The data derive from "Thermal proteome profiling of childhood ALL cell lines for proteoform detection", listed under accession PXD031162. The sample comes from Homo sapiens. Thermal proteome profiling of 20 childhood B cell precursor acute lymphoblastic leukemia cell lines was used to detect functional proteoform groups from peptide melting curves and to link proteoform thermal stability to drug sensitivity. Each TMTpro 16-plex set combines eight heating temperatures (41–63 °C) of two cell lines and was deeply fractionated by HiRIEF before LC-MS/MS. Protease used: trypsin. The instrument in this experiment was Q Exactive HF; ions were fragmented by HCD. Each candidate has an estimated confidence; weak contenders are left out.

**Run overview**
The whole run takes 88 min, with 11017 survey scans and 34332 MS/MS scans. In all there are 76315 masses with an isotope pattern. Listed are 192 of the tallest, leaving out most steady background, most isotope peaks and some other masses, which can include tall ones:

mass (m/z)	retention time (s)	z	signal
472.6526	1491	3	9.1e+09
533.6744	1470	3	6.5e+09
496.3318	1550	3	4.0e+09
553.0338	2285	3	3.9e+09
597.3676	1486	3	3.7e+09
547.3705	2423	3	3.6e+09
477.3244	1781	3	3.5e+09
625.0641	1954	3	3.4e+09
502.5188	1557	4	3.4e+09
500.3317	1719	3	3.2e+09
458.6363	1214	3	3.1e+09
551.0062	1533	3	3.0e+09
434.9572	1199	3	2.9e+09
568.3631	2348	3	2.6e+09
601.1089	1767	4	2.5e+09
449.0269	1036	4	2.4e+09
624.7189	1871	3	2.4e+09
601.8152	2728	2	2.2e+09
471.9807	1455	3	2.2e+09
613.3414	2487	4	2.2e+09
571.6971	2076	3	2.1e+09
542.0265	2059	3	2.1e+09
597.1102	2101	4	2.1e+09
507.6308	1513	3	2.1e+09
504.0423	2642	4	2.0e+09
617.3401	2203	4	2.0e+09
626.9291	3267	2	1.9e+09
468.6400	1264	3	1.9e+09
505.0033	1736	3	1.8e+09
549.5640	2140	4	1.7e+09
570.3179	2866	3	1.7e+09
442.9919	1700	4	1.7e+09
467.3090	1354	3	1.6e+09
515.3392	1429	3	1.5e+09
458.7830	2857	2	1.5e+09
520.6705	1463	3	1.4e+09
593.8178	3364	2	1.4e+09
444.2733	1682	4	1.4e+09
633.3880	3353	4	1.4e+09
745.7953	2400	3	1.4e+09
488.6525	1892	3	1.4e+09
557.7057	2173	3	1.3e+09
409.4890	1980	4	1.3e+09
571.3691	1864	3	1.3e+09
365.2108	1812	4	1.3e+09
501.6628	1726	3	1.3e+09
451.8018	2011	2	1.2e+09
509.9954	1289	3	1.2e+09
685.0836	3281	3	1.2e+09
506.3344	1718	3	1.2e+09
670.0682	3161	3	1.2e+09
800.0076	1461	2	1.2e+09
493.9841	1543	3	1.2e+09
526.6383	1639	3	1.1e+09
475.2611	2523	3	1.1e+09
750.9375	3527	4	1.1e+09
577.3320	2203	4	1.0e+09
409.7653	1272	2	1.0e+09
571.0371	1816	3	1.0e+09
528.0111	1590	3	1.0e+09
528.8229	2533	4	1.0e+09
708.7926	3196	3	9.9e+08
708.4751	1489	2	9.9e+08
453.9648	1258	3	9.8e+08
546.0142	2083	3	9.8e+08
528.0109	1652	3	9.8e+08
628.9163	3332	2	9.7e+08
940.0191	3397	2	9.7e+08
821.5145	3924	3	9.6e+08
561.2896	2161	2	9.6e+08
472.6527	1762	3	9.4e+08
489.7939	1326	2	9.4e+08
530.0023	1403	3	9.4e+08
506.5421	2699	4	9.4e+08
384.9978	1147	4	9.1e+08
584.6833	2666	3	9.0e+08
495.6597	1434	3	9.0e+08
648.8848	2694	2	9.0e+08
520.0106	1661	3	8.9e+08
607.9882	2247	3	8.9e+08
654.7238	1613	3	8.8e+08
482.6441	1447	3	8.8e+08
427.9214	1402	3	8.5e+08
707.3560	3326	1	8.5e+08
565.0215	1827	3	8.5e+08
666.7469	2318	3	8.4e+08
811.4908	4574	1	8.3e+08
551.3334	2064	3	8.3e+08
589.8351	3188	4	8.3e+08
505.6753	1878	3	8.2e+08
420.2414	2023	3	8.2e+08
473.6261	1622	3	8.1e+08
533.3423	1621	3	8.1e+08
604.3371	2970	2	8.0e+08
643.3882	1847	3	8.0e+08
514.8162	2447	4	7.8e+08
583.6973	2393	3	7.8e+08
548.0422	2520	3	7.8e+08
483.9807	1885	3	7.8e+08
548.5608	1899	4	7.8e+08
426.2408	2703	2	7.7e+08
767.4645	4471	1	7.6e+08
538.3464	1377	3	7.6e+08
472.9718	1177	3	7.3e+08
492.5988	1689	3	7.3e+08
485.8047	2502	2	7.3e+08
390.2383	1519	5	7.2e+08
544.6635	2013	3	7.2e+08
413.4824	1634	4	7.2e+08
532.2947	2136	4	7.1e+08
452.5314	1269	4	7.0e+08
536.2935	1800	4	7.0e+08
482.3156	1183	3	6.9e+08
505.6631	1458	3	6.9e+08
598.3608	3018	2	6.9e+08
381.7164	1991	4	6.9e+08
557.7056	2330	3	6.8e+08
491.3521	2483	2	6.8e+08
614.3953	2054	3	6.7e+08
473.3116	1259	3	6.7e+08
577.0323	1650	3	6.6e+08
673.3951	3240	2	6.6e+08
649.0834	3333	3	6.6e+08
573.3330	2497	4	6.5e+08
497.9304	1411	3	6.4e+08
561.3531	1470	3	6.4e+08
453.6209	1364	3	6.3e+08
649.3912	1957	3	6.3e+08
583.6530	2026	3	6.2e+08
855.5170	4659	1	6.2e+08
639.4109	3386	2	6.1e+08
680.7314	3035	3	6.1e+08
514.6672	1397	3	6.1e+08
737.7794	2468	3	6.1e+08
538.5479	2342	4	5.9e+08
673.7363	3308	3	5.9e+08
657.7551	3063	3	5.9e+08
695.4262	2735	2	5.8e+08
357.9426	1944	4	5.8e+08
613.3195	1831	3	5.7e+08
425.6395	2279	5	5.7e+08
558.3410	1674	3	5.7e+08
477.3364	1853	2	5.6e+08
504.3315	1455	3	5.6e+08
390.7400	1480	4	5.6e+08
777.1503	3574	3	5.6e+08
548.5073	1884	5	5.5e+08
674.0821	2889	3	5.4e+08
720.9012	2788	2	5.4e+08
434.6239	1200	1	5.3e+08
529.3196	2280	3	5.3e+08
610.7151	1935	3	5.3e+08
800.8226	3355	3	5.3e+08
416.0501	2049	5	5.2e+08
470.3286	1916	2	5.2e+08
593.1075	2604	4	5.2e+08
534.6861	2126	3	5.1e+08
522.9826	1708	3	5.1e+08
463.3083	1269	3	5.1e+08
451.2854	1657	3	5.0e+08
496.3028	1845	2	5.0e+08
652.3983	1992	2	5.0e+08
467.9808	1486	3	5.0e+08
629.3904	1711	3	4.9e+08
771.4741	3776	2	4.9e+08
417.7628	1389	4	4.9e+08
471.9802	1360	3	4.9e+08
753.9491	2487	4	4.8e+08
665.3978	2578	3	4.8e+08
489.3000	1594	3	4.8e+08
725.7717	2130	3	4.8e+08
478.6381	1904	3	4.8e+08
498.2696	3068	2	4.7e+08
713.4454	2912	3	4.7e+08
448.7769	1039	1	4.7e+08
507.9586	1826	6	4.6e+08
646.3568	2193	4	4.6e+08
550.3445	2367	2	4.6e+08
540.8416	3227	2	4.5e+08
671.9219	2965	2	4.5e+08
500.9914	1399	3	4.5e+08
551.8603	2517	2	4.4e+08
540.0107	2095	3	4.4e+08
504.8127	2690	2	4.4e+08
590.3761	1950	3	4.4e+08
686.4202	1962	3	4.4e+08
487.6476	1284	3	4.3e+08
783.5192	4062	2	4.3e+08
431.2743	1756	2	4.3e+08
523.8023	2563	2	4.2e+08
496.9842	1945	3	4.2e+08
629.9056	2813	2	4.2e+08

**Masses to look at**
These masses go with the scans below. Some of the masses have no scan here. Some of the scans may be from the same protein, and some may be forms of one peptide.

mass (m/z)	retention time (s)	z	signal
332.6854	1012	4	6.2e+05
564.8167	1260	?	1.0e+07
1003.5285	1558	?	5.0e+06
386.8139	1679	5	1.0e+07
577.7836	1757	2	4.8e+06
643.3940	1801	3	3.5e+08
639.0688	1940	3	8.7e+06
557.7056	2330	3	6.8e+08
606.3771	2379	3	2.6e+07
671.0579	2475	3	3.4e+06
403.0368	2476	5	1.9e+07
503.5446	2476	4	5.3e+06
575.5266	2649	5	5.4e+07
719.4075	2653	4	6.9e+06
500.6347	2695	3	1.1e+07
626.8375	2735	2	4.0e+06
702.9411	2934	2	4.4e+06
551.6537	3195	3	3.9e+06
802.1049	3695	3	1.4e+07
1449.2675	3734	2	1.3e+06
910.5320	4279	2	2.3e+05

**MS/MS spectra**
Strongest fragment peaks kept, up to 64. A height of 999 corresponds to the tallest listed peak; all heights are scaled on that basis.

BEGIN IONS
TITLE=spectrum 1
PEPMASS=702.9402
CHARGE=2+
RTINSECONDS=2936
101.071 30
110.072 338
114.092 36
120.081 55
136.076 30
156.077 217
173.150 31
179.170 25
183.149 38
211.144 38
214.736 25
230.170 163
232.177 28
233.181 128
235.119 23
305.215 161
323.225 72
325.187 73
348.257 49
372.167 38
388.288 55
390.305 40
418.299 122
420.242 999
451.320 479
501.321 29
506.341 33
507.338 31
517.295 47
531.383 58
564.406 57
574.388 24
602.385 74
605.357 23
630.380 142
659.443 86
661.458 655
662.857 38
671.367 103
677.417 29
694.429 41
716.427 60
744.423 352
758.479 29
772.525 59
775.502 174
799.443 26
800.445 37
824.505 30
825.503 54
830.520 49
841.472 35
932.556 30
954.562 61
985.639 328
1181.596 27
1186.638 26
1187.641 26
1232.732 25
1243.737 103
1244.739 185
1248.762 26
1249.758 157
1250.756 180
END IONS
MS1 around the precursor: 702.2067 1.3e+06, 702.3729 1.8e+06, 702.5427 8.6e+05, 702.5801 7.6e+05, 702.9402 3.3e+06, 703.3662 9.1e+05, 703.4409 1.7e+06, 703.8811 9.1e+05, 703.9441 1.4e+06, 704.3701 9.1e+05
Match: [TMTpro]-DPLNPIK[TMTpro]
Chance of being right: 99%
Alternative assignments: none found
Peak identities: 420.24 b1 | 661.46 y3 | 451.32 y1 | 744.42 b4 | 985.64 y6 | 775.50 y4 | 305.22 whole tag | 630.38 b3 | 602.39 a3 | 325.19 int PLN | 954.56 b6 | 716.43 a4 | 564.41 y2 | 517.30 b2 | 694.43 prec-17^2 | 183.15 int PL-28 | 211.14 int PL | 841.47 b5 | 758.48 y4-17

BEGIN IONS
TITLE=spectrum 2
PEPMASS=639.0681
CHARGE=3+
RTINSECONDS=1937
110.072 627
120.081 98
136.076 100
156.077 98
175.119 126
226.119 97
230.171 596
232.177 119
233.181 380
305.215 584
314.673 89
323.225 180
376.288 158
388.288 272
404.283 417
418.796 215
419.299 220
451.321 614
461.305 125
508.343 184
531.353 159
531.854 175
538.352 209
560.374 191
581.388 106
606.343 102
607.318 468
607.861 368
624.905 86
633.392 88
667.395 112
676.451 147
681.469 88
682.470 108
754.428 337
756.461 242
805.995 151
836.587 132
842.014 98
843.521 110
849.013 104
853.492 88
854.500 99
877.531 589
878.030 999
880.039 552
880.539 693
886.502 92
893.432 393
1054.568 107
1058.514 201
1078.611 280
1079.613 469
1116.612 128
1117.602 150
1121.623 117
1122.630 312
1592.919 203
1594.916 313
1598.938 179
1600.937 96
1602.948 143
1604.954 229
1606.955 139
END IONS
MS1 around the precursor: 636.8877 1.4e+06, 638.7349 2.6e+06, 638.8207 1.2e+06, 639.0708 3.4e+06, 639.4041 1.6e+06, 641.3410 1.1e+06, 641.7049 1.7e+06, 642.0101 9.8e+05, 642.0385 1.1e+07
Match: [TMTpro]-VK[TMTpro]PQVSESK[TMTpro] picked at isotope +1
Chance of being right: 99%
Alternative assignments: none found
Peak identities: 451.32 y1 | 305.22 whole tag | 1079.61 y7 13C | 404.28 b1 | 754.43 y4 | 1078.61 y7 | 419.30 b2^2 13C | 418.80 b2^2 | 538.35 y2 | 531.85 b4^2 13C | 531.35 b4^2 | 376.29 a1 | 836.59 b2 | 667.40 y3 | 854.50 y5 13C | 853.49 y5

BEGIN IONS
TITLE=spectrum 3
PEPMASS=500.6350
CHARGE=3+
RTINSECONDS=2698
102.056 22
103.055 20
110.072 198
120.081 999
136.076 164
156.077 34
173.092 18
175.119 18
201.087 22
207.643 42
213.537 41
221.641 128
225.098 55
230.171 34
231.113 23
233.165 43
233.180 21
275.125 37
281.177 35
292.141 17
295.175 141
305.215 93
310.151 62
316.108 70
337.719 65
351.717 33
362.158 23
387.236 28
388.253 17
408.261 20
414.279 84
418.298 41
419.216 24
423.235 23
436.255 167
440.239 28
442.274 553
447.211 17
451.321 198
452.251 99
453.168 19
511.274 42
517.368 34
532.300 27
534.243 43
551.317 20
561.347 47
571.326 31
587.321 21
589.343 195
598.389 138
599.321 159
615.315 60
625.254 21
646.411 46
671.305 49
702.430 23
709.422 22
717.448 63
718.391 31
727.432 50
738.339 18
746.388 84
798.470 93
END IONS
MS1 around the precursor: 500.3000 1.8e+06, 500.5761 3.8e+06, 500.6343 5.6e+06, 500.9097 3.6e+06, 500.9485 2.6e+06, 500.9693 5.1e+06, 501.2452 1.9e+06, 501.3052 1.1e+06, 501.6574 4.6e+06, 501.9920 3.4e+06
Match: [TMTpro]-HFIAEFK[TMTpro]
Chance of being right: 98%
Alternative assignments: none found
Peak identities: 120.08 imm F | 442.27 b1 | 451.32 y1 | 110.07 imm H | 589.34 b2 | 295.18 b2^2 | 598.39 y2 | 221.64 b1^2 | 798.47 y4 | 305.22 whole tag | 414.28 a1 | 727.43 y3 | 561.35 a2 | 351.72 b3^2 | 387.24 b4^2 | 702.43 b3 | 709.42 y3-18 | 201.09 int AE | 102.06 imm E | 173.09 int AE-28

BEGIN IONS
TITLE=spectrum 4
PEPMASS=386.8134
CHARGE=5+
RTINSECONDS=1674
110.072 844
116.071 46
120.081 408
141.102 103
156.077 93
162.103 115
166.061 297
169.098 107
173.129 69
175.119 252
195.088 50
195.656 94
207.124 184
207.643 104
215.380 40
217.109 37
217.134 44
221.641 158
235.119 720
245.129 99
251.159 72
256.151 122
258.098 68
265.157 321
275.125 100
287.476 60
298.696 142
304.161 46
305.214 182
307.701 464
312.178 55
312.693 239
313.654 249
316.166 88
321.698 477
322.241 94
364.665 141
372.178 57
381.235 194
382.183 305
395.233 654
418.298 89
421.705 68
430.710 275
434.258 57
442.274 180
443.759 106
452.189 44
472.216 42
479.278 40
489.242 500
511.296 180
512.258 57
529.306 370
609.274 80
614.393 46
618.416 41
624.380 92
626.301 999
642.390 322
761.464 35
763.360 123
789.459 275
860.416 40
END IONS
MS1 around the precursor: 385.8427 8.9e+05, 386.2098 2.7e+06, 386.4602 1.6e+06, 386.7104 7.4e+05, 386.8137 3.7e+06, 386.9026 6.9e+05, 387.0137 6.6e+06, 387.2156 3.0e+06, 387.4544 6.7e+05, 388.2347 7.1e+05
Match: [TMTpro]-HSIFPALPHHGQER
Chance of being right: 99%
Alternative assignments: none found
Peak identities: 626.30 y5 | 110.07 imm H | 235.12 int PH | 395.23 b4^2 | 489.24 y4 | 321.70 b3^2 | 120.08 imm F | 529.31 b2 | 642.39 b3 | 265.16 b2^2 | 382.18 y6^2 | 789.46 b4 | 430.71 y7^2 | 175.12 y1 | 313.65 y5^2 | 312.69 b3-18^2 | 207.12 int PH-28 | 305.21 whole tag | 511.30 b2-18 | 442.27 b1 | 221.64 b1^2 | 763.36 y6 | 256.15 b2-18^2 | 169.10 int PA | 443.76 b5^2 | 141.10 int PA-28 | 275.13 int HH | 245.13 int FP | 624.38 b3-18 | 316.17 int FPA | 609.27 y5-17 | 421.71 y7-18^2 | 287.48 y7^3 | 372.18 int PHH | 195.09 int HG | 614.39 a3 | 304.16 y2 | 217.13 int FP-28 | 452.19 int HGQE | 472.22 y4-17 | 479.28 b6^2 | 860.42 y7 | 761.46 a4

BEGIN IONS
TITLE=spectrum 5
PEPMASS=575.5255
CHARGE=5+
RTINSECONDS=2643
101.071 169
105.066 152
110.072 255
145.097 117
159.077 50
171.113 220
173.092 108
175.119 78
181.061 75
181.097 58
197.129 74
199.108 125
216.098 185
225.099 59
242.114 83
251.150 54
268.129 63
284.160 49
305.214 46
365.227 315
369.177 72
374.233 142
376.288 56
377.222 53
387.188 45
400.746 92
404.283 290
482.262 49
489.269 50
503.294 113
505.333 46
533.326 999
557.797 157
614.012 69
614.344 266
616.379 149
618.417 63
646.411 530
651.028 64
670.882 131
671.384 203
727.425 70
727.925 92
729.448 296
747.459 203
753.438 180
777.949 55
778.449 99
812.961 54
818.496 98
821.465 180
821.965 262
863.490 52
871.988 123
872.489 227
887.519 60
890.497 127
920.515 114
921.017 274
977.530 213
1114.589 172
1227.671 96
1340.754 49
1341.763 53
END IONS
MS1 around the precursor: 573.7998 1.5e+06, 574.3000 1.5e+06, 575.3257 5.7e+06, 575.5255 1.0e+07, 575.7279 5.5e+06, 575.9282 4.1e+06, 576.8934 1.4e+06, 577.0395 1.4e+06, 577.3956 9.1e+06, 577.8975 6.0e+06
Match: [TMTpro]-VEITASQPTSTIILHSHHLQISR picked at isotope +1
Chance of being right: 95%
Alternative assignments: none found
Peak identities: 533.33 b2 | 646.41 b3 | 729.45 b4-18 | 404.28 b1 | 921.02 y16^2 13C | 614.34 y10^2 | 821.97 y14^2 13C | 110.07 imm H | 872.49 y7-18 | 171.11 int PT-28 | 977.53 y8 | 671.38 y11^2 13C | 747.46 b4 | 216.10 int SQ | 821.47 y14^2 | 753.44 y6 | 1114.59 y9 | 101.07 imm Q | 557.80 y9^2 | 616.38 y5 | 670.88 y11^2 | 890.50 y7 | 199.11 int PT | 871.99 y15^2 | 145.10 int TA-28 | 920.52 y16^2 | 503.29 y4 | 173.09 int TA | 778.45 y13^2 13C | 818.50 b5 | 1227.67 y10 | 727.93 y12^2 13C | 175.12 y1 | 727.43 y12^2 | 614.01 y16^3 | 618.42 a3 | 887.52 b6-18 | 225.10 int HS | 181.10 int PT-18 | 376.29 a1 | 777.95 y13^2 | 251.15 int LH | 377.22 y6^2 | 1341.76 y11 13C | 159.08 int AS | 489.27 y8^2 | 1340.75 y11 | 505.33 a2 | 305.21 whole tag | 387.19 int PTST

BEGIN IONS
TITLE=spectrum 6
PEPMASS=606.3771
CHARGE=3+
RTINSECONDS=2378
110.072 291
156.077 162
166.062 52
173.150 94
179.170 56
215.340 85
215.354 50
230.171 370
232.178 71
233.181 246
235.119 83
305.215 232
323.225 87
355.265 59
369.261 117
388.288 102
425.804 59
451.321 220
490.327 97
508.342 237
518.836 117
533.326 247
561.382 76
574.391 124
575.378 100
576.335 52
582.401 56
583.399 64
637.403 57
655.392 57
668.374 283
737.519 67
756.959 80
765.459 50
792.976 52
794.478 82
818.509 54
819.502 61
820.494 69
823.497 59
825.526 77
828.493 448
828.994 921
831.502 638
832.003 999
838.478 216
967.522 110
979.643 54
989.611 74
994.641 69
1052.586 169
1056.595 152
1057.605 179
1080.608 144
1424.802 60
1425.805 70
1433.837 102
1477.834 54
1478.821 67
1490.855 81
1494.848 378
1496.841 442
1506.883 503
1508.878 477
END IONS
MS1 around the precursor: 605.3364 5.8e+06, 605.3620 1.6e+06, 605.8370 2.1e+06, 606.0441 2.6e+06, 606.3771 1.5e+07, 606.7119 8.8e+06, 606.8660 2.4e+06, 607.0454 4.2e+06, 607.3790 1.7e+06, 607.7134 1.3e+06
Match: [TMTpro]-K[TMTpro]LEGLC[Carbamidomethyl]GK[TMTpro]
Chance of being right: 99%
Alternative assignments: none found
Peak identities: 668.37 y3 | 508.34 y2 | 305.22 whole tag | 451.32 y1 | 838.48 y5 | 1080.61 y7 | 518.84 b4^2 | 369.26 b1^2 | 967.52 y6 | 575.38 b5^2 | 490.33 b3^2 | 737.52 b1 | 425.80 b2^2 | 655.39 b6^2 | 979.64 b3

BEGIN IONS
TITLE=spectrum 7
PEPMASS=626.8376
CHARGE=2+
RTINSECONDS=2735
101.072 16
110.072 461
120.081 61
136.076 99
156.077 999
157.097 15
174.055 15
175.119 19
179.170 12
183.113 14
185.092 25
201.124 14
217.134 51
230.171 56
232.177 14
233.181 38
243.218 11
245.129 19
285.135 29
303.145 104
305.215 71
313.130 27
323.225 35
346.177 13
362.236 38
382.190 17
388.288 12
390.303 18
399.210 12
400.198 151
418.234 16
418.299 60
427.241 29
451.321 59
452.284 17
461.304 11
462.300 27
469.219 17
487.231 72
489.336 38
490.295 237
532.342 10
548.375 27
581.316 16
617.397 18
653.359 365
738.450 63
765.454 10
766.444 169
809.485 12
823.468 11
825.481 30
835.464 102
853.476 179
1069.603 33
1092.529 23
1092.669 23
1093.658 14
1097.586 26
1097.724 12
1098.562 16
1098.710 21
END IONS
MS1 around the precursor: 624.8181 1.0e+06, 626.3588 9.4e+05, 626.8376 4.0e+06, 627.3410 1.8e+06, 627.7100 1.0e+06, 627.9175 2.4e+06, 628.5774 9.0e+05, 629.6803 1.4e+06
Match: [TMTpro]-GQYISPFH
Chance of being right: 99%
Alternative assignments: none found
Peak identities: 156.08 y1 | 110.07 imm H | 653.36 b3 | 490.30 b2 | 853.48 b5 | 766.44 b4 | 400.20 y3 | 303.15 y2 | 835.46 b5-18 | 136.08 imm Y | 487.23 y4 | 305.22 whole tag | 738.45 a4 | 120.08 imm F | 217.13 int PF-28 | 362.24 b1 | 825.48 a5 | 285.14 y2-18 | 462.30 a2 | 185.09 int SP | 245.13 int PF | 382.19 y6^2 | 469.22 y4-18 | 101.07 imm Q | 157.10 int SP-28 | 201.12 int IS | 183.11 int IS-18

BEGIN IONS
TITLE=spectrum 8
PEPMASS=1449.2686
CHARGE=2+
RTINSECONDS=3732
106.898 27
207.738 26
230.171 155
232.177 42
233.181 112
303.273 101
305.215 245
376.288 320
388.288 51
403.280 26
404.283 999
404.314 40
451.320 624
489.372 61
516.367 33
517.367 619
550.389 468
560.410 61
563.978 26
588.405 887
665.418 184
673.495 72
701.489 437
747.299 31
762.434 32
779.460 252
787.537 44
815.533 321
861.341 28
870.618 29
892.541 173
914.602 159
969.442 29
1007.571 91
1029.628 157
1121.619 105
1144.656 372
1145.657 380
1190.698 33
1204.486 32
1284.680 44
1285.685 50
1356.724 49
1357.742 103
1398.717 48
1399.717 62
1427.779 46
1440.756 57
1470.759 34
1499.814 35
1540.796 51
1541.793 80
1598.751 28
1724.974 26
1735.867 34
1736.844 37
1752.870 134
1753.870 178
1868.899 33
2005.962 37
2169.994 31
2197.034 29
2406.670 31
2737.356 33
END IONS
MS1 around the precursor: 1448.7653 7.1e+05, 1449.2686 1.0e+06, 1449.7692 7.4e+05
Match: [TMTpro]-VIAINVDDPDAAN[Deamidated]YNDINDVK[TMTpro]
Chance of being right: 50%
Alternative assignments: [TMTpro]-VIAINVDDPDAANYNDINDVK[TMTpro] picked at isotope +1 (25%)
Deamidation and a 13C precursor both add about 1 Da.
Peak identities, taking the likeliest candidate: 404.28 b1 | 588.41 b3 | 451.32 y1 | 517.37 b2 | 550.39 y2 | 701.49 b4 | 1145.66 b8 13C | 1144.66 b8 | 815.53 b5 | 376.29 a1 | 779.46 y4 | 305.22 whole tag | 665.42 y3 | 1753.87 y13 | 892.54 y5 | 914.60 b6 | 1029.63 b7 | 1121.62 y7 | 1007.57 y6 | 1541.79 y11 | 673.50 a4 | 1399.72 y9 | 489.37 a2 | 560.41 a3 | 1440.76 prec-17^2 | 1285.69 y8 13C | 1356.72 b10 | 1427.78 b11 | 787.54 a5 | 1284.68 y8 | 2005.96 b16 | 1736.84 y13-17 | 1868.90 y14 | 762.43 y4-17 | 2197.03 y17

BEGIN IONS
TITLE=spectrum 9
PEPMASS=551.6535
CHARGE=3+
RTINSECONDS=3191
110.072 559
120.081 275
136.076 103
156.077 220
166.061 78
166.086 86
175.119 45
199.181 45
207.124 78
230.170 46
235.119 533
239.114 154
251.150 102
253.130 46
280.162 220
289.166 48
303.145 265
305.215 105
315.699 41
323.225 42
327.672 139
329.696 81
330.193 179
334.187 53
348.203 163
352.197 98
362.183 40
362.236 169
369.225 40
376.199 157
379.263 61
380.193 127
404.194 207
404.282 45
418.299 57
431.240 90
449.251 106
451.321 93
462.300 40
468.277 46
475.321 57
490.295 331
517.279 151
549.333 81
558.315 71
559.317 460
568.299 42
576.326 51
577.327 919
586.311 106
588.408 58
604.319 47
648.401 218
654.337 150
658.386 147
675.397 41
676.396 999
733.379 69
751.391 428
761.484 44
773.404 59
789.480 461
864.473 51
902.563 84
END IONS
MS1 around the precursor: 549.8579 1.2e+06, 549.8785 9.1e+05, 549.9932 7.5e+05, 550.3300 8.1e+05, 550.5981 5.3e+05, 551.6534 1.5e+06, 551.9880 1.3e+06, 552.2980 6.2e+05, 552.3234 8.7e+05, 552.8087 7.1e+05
Match: [TMTpro]-GQSVILPHLTHF
Chance of being right: 99%
Alternative assignments: none found
Peak identities: 676.40 b4 | 577.33 b3 | 110.07 imm H | 235.12 int PH | 789.48 b5 | 559.32 b3-18 | 751.39 y6 | 490.30 b2 | 120.08 imm F | 303.15 y2 | 648.40 a4 | 404.19 y3 | 362.24 b1 | 348.20 int LPH | 376.20 y6^2 | 239.11 int TH | 517.28 y4 | 654.34 y5 | 658.39 b4-18 | 327.67 y5^2 | 449.25 int PHLT | 586.31 int PHLTH | 305.22 whole tag | 251.15 int HL | 352.20 int HLT | 166.09 y1 | 902.56 b6 | 549.33 a3 | 207.12 int PH-28 | 733.38 y6-18 | 334.19 int HLT-18 | 864.47 y7 | 761.48 a5 | 462.30 a2

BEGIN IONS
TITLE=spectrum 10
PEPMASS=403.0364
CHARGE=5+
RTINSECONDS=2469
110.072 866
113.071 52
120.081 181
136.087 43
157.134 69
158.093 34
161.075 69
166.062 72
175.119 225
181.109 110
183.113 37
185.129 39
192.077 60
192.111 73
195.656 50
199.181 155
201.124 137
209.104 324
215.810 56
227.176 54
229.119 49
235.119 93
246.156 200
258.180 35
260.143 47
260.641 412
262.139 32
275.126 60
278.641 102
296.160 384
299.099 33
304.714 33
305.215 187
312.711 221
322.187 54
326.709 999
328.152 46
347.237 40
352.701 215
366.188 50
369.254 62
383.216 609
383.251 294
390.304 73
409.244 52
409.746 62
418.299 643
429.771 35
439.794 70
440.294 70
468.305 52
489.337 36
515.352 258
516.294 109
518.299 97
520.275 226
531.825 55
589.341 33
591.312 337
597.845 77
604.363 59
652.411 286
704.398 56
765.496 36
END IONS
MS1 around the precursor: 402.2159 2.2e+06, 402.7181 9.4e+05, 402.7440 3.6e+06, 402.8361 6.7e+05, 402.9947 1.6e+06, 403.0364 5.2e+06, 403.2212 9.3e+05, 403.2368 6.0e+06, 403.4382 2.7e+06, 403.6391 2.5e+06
Match: [TMTpro]-LPHIIGGSDLIAHHAR
Chance of being right: 99%
Alternative assignments: none found
Peak identities: 326.71 b3^2 | 110.07 imm H | 418.30 b1 | 383.22 y3 | 260.64 y4^2 | 296.16 y5^2 | 591.31 y5 | 209.10 int AH | 383.25 b4^2 | 652.41 b3 | 515.35 b2 | 520.28 y4 | 175.12 y1 | 352.70 y6^2 | 246.16 y2 | 305.22 whole tag | 199.18 int II-28 | 201.12 int DL-28 | 181.11 int AH-28 | 235.12 int PH | 597.85 b9^2 | 192.11 y3^2 | 390.30 a1 | 440.29 b5^2 13C | 439.79 b5^2 | 157.13 int IA-28 | 275.13 int HH | 704.40 y6 | 227.18 int II | 322.19 int IAH | 409.24 y7^2 | 468.31 b6^2 | 366.19 y3-17 | 229.12 int DL | 185.13 int IA | 765.50 b4 | 158.09 y1-17 | 589.34 b14^3

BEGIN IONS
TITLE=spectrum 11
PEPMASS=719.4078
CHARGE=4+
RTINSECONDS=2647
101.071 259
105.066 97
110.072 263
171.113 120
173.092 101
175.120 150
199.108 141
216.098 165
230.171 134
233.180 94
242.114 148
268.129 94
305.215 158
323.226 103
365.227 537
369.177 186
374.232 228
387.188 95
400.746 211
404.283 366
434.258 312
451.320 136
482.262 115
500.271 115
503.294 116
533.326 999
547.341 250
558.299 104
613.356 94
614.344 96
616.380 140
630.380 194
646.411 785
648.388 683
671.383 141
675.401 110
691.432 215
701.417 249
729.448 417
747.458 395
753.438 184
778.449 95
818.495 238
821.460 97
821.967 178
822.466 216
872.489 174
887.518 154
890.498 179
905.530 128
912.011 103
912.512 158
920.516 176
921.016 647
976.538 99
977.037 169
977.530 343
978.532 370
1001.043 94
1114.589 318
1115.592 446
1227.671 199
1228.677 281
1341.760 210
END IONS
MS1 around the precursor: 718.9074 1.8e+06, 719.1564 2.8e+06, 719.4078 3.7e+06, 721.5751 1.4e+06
Match: [TMTpro]-VEITASQPTSTIILHSHHLQISR picked at isotope +2
Chance of being right: 99%
Alternative assignments: none found
Peak identities: 533.33 b2 | 646.41 b3 | 921.02 y16^2 13C | 1115.59 y9 13C | 729.45 b4-18 | 747.46 b4 | 978.53 y8 13C | 404.28 b1 | 977.53 y8 | 1114.59 y9 | 1228.68 y10 13C | 110.07 imm H | 101.07 imm Q | 818.50 b5 | 822.47 y14^2 13C2 | 1227.67 y10 | 753.44 y6 | 890.50 y7 | 821.97 y14^2 13C | 920.52 y16^2 | 872.49 y7-18 | 216.10 int SQ | 305.22 whole tag | 887.52 b6-18 | 175.12 y1 | 199.11 int PT | 616.38 y5 | 905.53 b6 | 171.11 int PT-28 | 503.29 y4 | 500.27 int PTSTI | 173.09 int TA | 821.46 y14^2 | 614.34 y10^2 | 387.19 int PTST | 613.36 int PTSTII

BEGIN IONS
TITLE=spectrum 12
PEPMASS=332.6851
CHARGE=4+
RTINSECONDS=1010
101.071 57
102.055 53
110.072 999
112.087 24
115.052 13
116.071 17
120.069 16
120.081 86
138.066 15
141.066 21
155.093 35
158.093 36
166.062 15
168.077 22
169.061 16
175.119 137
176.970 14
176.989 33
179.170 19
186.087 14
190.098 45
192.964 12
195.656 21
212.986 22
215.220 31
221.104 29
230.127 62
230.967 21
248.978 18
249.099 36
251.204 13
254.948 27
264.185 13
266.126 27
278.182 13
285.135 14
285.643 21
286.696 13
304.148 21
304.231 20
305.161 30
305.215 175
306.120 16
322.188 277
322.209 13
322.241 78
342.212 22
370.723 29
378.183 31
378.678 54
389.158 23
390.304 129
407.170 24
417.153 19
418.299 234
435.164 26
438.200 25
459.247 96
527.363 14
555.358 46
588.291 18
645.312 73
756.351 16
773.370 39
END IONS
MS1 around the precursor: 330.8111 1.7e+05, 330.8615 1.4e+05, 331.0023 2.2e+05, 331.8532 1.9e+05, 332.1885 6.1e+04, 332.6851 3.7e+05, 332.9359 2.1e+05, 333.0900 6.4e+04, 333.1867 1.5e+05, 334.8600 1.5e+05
Match: [TMTpro]-IHQGEHFR
Chance of being right: 99%
Alternative assignments: none found
Peak identities: 110.07 imm H | 322.19 y2 | 418.30 b1 | 305.22 whole tag | 175.12 y1 | 390.30 a1 | 459.25 y3 | 120.08 imm F | 645.31 y5 | 230.13 y3^2 | 101.07 imm Q | 378.68 y6-17^2 | 102.06 imm E | 555.36 b2 | 773.37 y6 | 158.09 y1-17 | 378.18 y6-18^2 | 305.16 y2-17 | 370.72 b4^2 | 266.13 int HQ | 112.09 imm R-17 | 342.21 b3^2 | 304.15 y7^3 | 285.64 y4-18^2 | 588.29 y4 | 756.35 y6-17 | 186.09 int QG | 527.36 a2 | 285.14 int HF | 278.18 b2^2

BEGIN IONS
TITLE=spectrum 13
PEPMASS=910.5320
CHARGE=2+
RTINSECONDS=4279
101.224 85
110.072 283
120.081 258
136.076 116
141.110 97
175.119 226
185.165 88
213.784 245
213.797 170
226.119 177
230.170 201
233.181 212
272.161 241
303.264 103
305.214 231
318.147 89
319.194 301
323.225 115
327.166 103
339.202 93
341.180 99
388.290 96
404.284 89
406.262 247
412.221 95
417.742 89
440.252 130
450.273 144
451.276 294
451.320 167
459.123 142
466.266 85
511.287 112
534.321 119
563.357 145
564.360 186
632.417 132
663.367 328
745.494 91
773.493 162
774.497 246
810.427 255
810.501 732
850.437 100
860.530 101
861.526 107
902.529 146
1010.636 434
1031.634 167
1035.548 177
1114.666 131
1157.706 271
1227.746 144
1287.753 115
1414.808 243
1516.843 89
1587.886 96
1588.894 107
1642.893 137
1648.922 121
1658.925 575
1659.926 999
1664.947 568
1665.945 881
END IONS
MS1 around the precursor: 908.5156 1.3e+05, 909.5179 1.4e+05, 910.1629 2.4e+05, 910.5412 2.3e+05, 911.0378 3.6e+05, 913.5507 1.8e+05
Match: [TMTpro]-TQEFPQILTLIGR
Chance of being right: 98%
Alternative assignments: none found
Peak identities: 1010.64 y9 | 663.37 b3 | 1157.71 y10 | 120.08 imm F | 810.43 b4 | 406.26 b1 | 1414.81 y12 | 305.21 whole tag | 175.12 y1 | 1035.55 b6 | 534.32 b2

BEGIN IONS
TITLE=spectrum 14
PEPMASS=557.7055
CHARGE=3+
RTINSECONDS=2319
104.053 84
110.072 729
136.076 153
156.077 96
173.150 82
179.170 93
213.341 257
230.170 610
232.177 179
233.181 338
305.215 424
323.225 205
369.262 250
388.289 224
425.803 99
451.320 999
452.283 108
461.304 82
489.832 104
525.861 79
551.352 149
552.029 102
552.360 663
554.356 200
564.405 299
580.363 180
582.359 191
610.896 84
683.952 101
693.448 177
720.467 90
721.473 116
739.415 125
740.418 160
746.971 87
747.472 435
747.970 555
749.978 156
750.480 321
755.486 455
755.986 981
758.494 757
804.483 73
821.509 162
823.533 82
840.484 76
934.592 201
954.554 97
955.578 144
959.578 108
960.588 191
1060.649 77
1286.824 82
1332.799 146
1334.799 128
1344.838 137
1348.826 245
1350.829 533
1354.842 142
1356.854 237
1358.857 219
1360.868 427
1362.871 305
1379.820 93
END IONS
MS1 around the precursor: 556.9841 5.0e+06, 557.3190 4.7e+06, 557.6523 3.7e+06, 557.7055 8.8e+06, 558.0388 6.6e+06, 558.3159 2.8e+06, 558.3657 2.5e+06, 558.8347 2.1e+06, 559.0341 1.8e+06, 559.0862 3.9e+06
Match: [TMTpro]-K[TMTpro]IGALEK[TMTpro]
Chance of being right: 70%
Alternative assignments: none found
Peak identities: 451.32 y1 | 305.22 whole tag | 369.26 b1^2 | 934.59 y6 | 580.36 y2 | 693.45 y3 | 821.51 y5 | 489.83 b4^2 | 552.03 prec-17^3 | 425.80 b2^2 | 610.90 b6^2 | 804.48 y5-17

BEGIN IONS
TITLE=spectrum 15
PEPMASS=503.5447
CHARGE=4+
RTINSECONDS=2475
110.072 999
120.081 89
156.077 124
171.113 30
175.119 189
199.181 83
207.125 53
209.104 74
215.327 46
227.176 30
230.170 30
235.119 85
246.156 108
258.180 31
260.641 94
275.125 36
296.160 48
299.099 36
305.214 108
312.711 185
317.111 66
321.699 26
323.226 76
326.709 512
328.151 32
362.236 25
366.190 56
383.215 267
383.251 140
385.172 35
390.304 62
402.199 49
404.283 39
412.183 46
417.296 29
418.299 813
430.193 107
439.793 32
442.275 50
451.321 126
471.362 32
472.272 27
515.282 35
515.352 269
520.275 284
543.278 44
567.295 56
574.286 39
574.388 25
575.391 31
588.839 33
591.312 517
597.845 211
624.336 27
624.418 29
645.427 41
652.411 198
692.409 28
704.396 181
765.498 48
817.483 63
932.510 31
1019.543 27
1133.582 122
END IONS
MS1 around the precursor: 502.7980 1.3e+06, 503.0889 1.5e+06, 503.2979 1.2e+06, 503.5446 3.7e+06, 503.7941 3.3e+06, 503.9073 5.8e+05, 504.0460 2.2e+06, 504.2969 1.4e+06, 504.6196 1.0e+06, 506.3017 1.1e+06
The same neutral mass as scan 10, at another charge and at about the same time. Shared peaks include scan 10's y1, y2, y3, y4, y4^2, y5, y5^2 and y6.
Match: [TMTpro]-LPHIIGGSDLIAHHAR
Chance of being right: 99%
Alternative assignments: none found
Peak identities: 110.07 imm H | 418.30 b1 | 591.31 y5 | 326.71 b3^2 | 520.28 y4 | 515.35 b2 | 383.22 y3 | 597.85 b9^2 | 652.41 b3 | 175.12 y1 | 704.40 y6 | 383.25 b4^2 | 1133.58 y11 | 246.16 y2 | 305.21 whole tag | 260.64 y4^2 | 235.12 int PH | 199.18 int II-28 | 209.10 int AH | 317.11 int GGSD | 817.48 y7 | 390.30 a1 | 567.30 y11^2 | 366.19 y3-17 | 207.13 int PH-28 | 765.50 b4 | 296.16 y5^2 | 574.29 y5-17 | 275.13 int HH | 588.84 b9-18^2 | 439.79 b5^2 | 932.51 y8 | 171.11 int IG | 227.18 int II | 624.42 a3 | 1019.54 y9

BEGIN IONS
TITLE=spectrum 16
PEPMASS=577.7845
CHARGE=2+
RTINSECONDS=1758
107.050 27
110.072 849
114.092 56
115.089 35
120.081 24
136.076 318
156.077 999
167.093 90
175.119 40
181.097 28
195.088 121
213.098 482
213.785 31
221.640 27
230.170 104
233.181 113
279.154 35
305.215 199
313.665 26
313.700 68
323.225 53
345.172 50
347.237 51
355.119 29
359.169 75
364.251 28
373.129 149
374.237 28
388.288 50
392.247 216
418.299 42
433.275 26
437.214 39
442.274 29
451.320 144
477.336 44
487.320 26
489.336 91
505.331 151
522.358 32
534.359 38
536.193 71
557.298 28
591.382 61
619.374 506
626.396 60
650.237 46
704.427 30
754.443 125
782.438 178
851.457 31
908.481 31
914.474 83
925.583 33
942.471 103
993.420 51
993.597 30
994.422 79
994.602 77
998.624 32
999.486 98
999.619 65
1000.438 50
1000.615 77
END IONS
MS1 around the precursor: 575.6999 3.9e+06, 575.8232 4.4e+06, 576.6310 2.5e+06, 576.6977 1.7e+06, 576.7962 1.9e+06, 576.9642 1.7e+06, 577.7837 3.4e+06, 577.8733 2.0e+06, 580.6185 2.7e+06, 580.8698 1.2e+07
Match: [TMTpro]-SLNYC[Carbamidomethyl]GH
Chance of being right: 99%
Alternative assignments: none found
Peak identities: 156.08 y1 | 110.07 imm H | 619.37 b3 | 213.10 y2 | 136.08 imm Y | 392.25 b1 | 305.22 whole tag | 782.44 b4 | 505.33 b2 | 373.13 y3 | 754.44 a4 | 195.09 y2-18 | 942.47 b5 | 999.49 b6 | 914.47 a5 | 536.19 y4 | 591.38 a3 | 650.24 y5 | 477.34 a2 | 355.12 y3-18 | 364.25 a1 | 487.32 b2-18

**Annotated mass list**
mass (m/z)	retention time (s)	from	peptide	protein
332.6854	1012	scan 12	[TMTpro]-IHQGEHFR	USP7
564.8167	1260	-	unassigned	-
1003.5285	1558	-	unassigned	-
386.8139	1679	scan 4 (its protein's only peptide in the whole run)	[TMTpro]-HSIFPALPHHGQER	HECW1 (rests on one peptide)
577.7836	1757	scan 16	[TMTpro]-SLNYC[Carbamidomethyl]GH	USP7
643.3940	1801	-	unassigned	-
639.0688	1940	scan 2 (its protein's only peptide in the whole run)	[TMTpro]-VK[TMTpro]PQVSESK[TMTpro] picked at isotope +1	ACOT8 (rests on one peptide)
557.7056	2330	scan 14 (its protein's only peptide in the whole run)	[TMTpro]-K[TMTpro]IGALEK[TMTpro] (uncertain)	LRRFIP2, if the peptide is right (rests on one peptide)
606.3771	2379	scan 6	[TMTpro]-K[TMTpro]LEGLC[Carbamidomethyl]GK[TMTpro]	RCBTB1
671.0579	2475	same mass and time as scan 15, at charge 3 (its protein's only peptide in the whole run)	[TMTpro]-LPHIIGGSDLIAHHAR	NBN (rests on one peptide)
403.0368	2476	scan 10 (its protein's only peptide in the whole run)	[TMTpro]-LPHIIGGSDLIAHHAR	NBN (rests on one peptide)
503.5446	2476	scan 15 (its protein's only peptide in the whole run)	[TMTpro]-LPHIIGGSDLIAHHAR	NBN (rests on one peptide)
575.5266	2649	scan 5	[TMTpro]-VEITASQPTSTIILHSHHLQISR picked at isotope +1	ERAP1
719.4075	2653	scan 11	[TMTpro]-VEITASQPTSTIILHSHHLQISR picked at isotope +2	ERAP1
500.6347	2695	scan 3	[TMTpro]-HFIAEFK[TMTpro]	HSPA8
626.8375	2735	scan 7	[TMTpro]-GQYISPFH	PPA1
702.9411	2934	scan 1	[TMTpro]-DPLNPIK[TMTpro]	PPA1
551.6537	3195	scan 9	[TMTpro]-GQSVILPHLTHF	RCBTB1 (or a close relative)
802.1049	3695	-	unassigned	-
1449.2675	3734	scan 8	[TMTpro]-VIAINVDDPDAAN[Deamidated]YNDINDVK[TMTpro] (only a guess)	PPA1, if the peptide is right
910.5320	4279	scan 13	[TMTpro]-TQEFPQILTLIGR	ERAP1

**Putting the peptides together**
- Scans 1 and 7: 2 peptides of Inorganic pyrophosphatase (PPA1, Q15181). These scans cover residues 26-33 and 64-70 of its 289 residues. Scan 8 may belong here too.
- Scans 5, 11 and 13: 2 peptides of Endoplasmic reticulum aminopeptidase 1 (ERAP1, Q9NZ08). These scans cover residues 82-104 and 829-841 of its 941 residues.
- Scans 6 and 9: 2 peptides of RCC1 and BTB domain-containing protein 1 (RCBTB1, Q8NDN9). These scans cover residues 67-74 and 315-326 of its 531 residues. 1 of the peptides could also come from a close relative.
- Scans 12 and 16: 2 peptides of Ubiquitin carboxyl-terminal hydrolase 7 (USP7, Q93009). These scans cover residues 698-704 and 1011-1018 of its 1102 residues.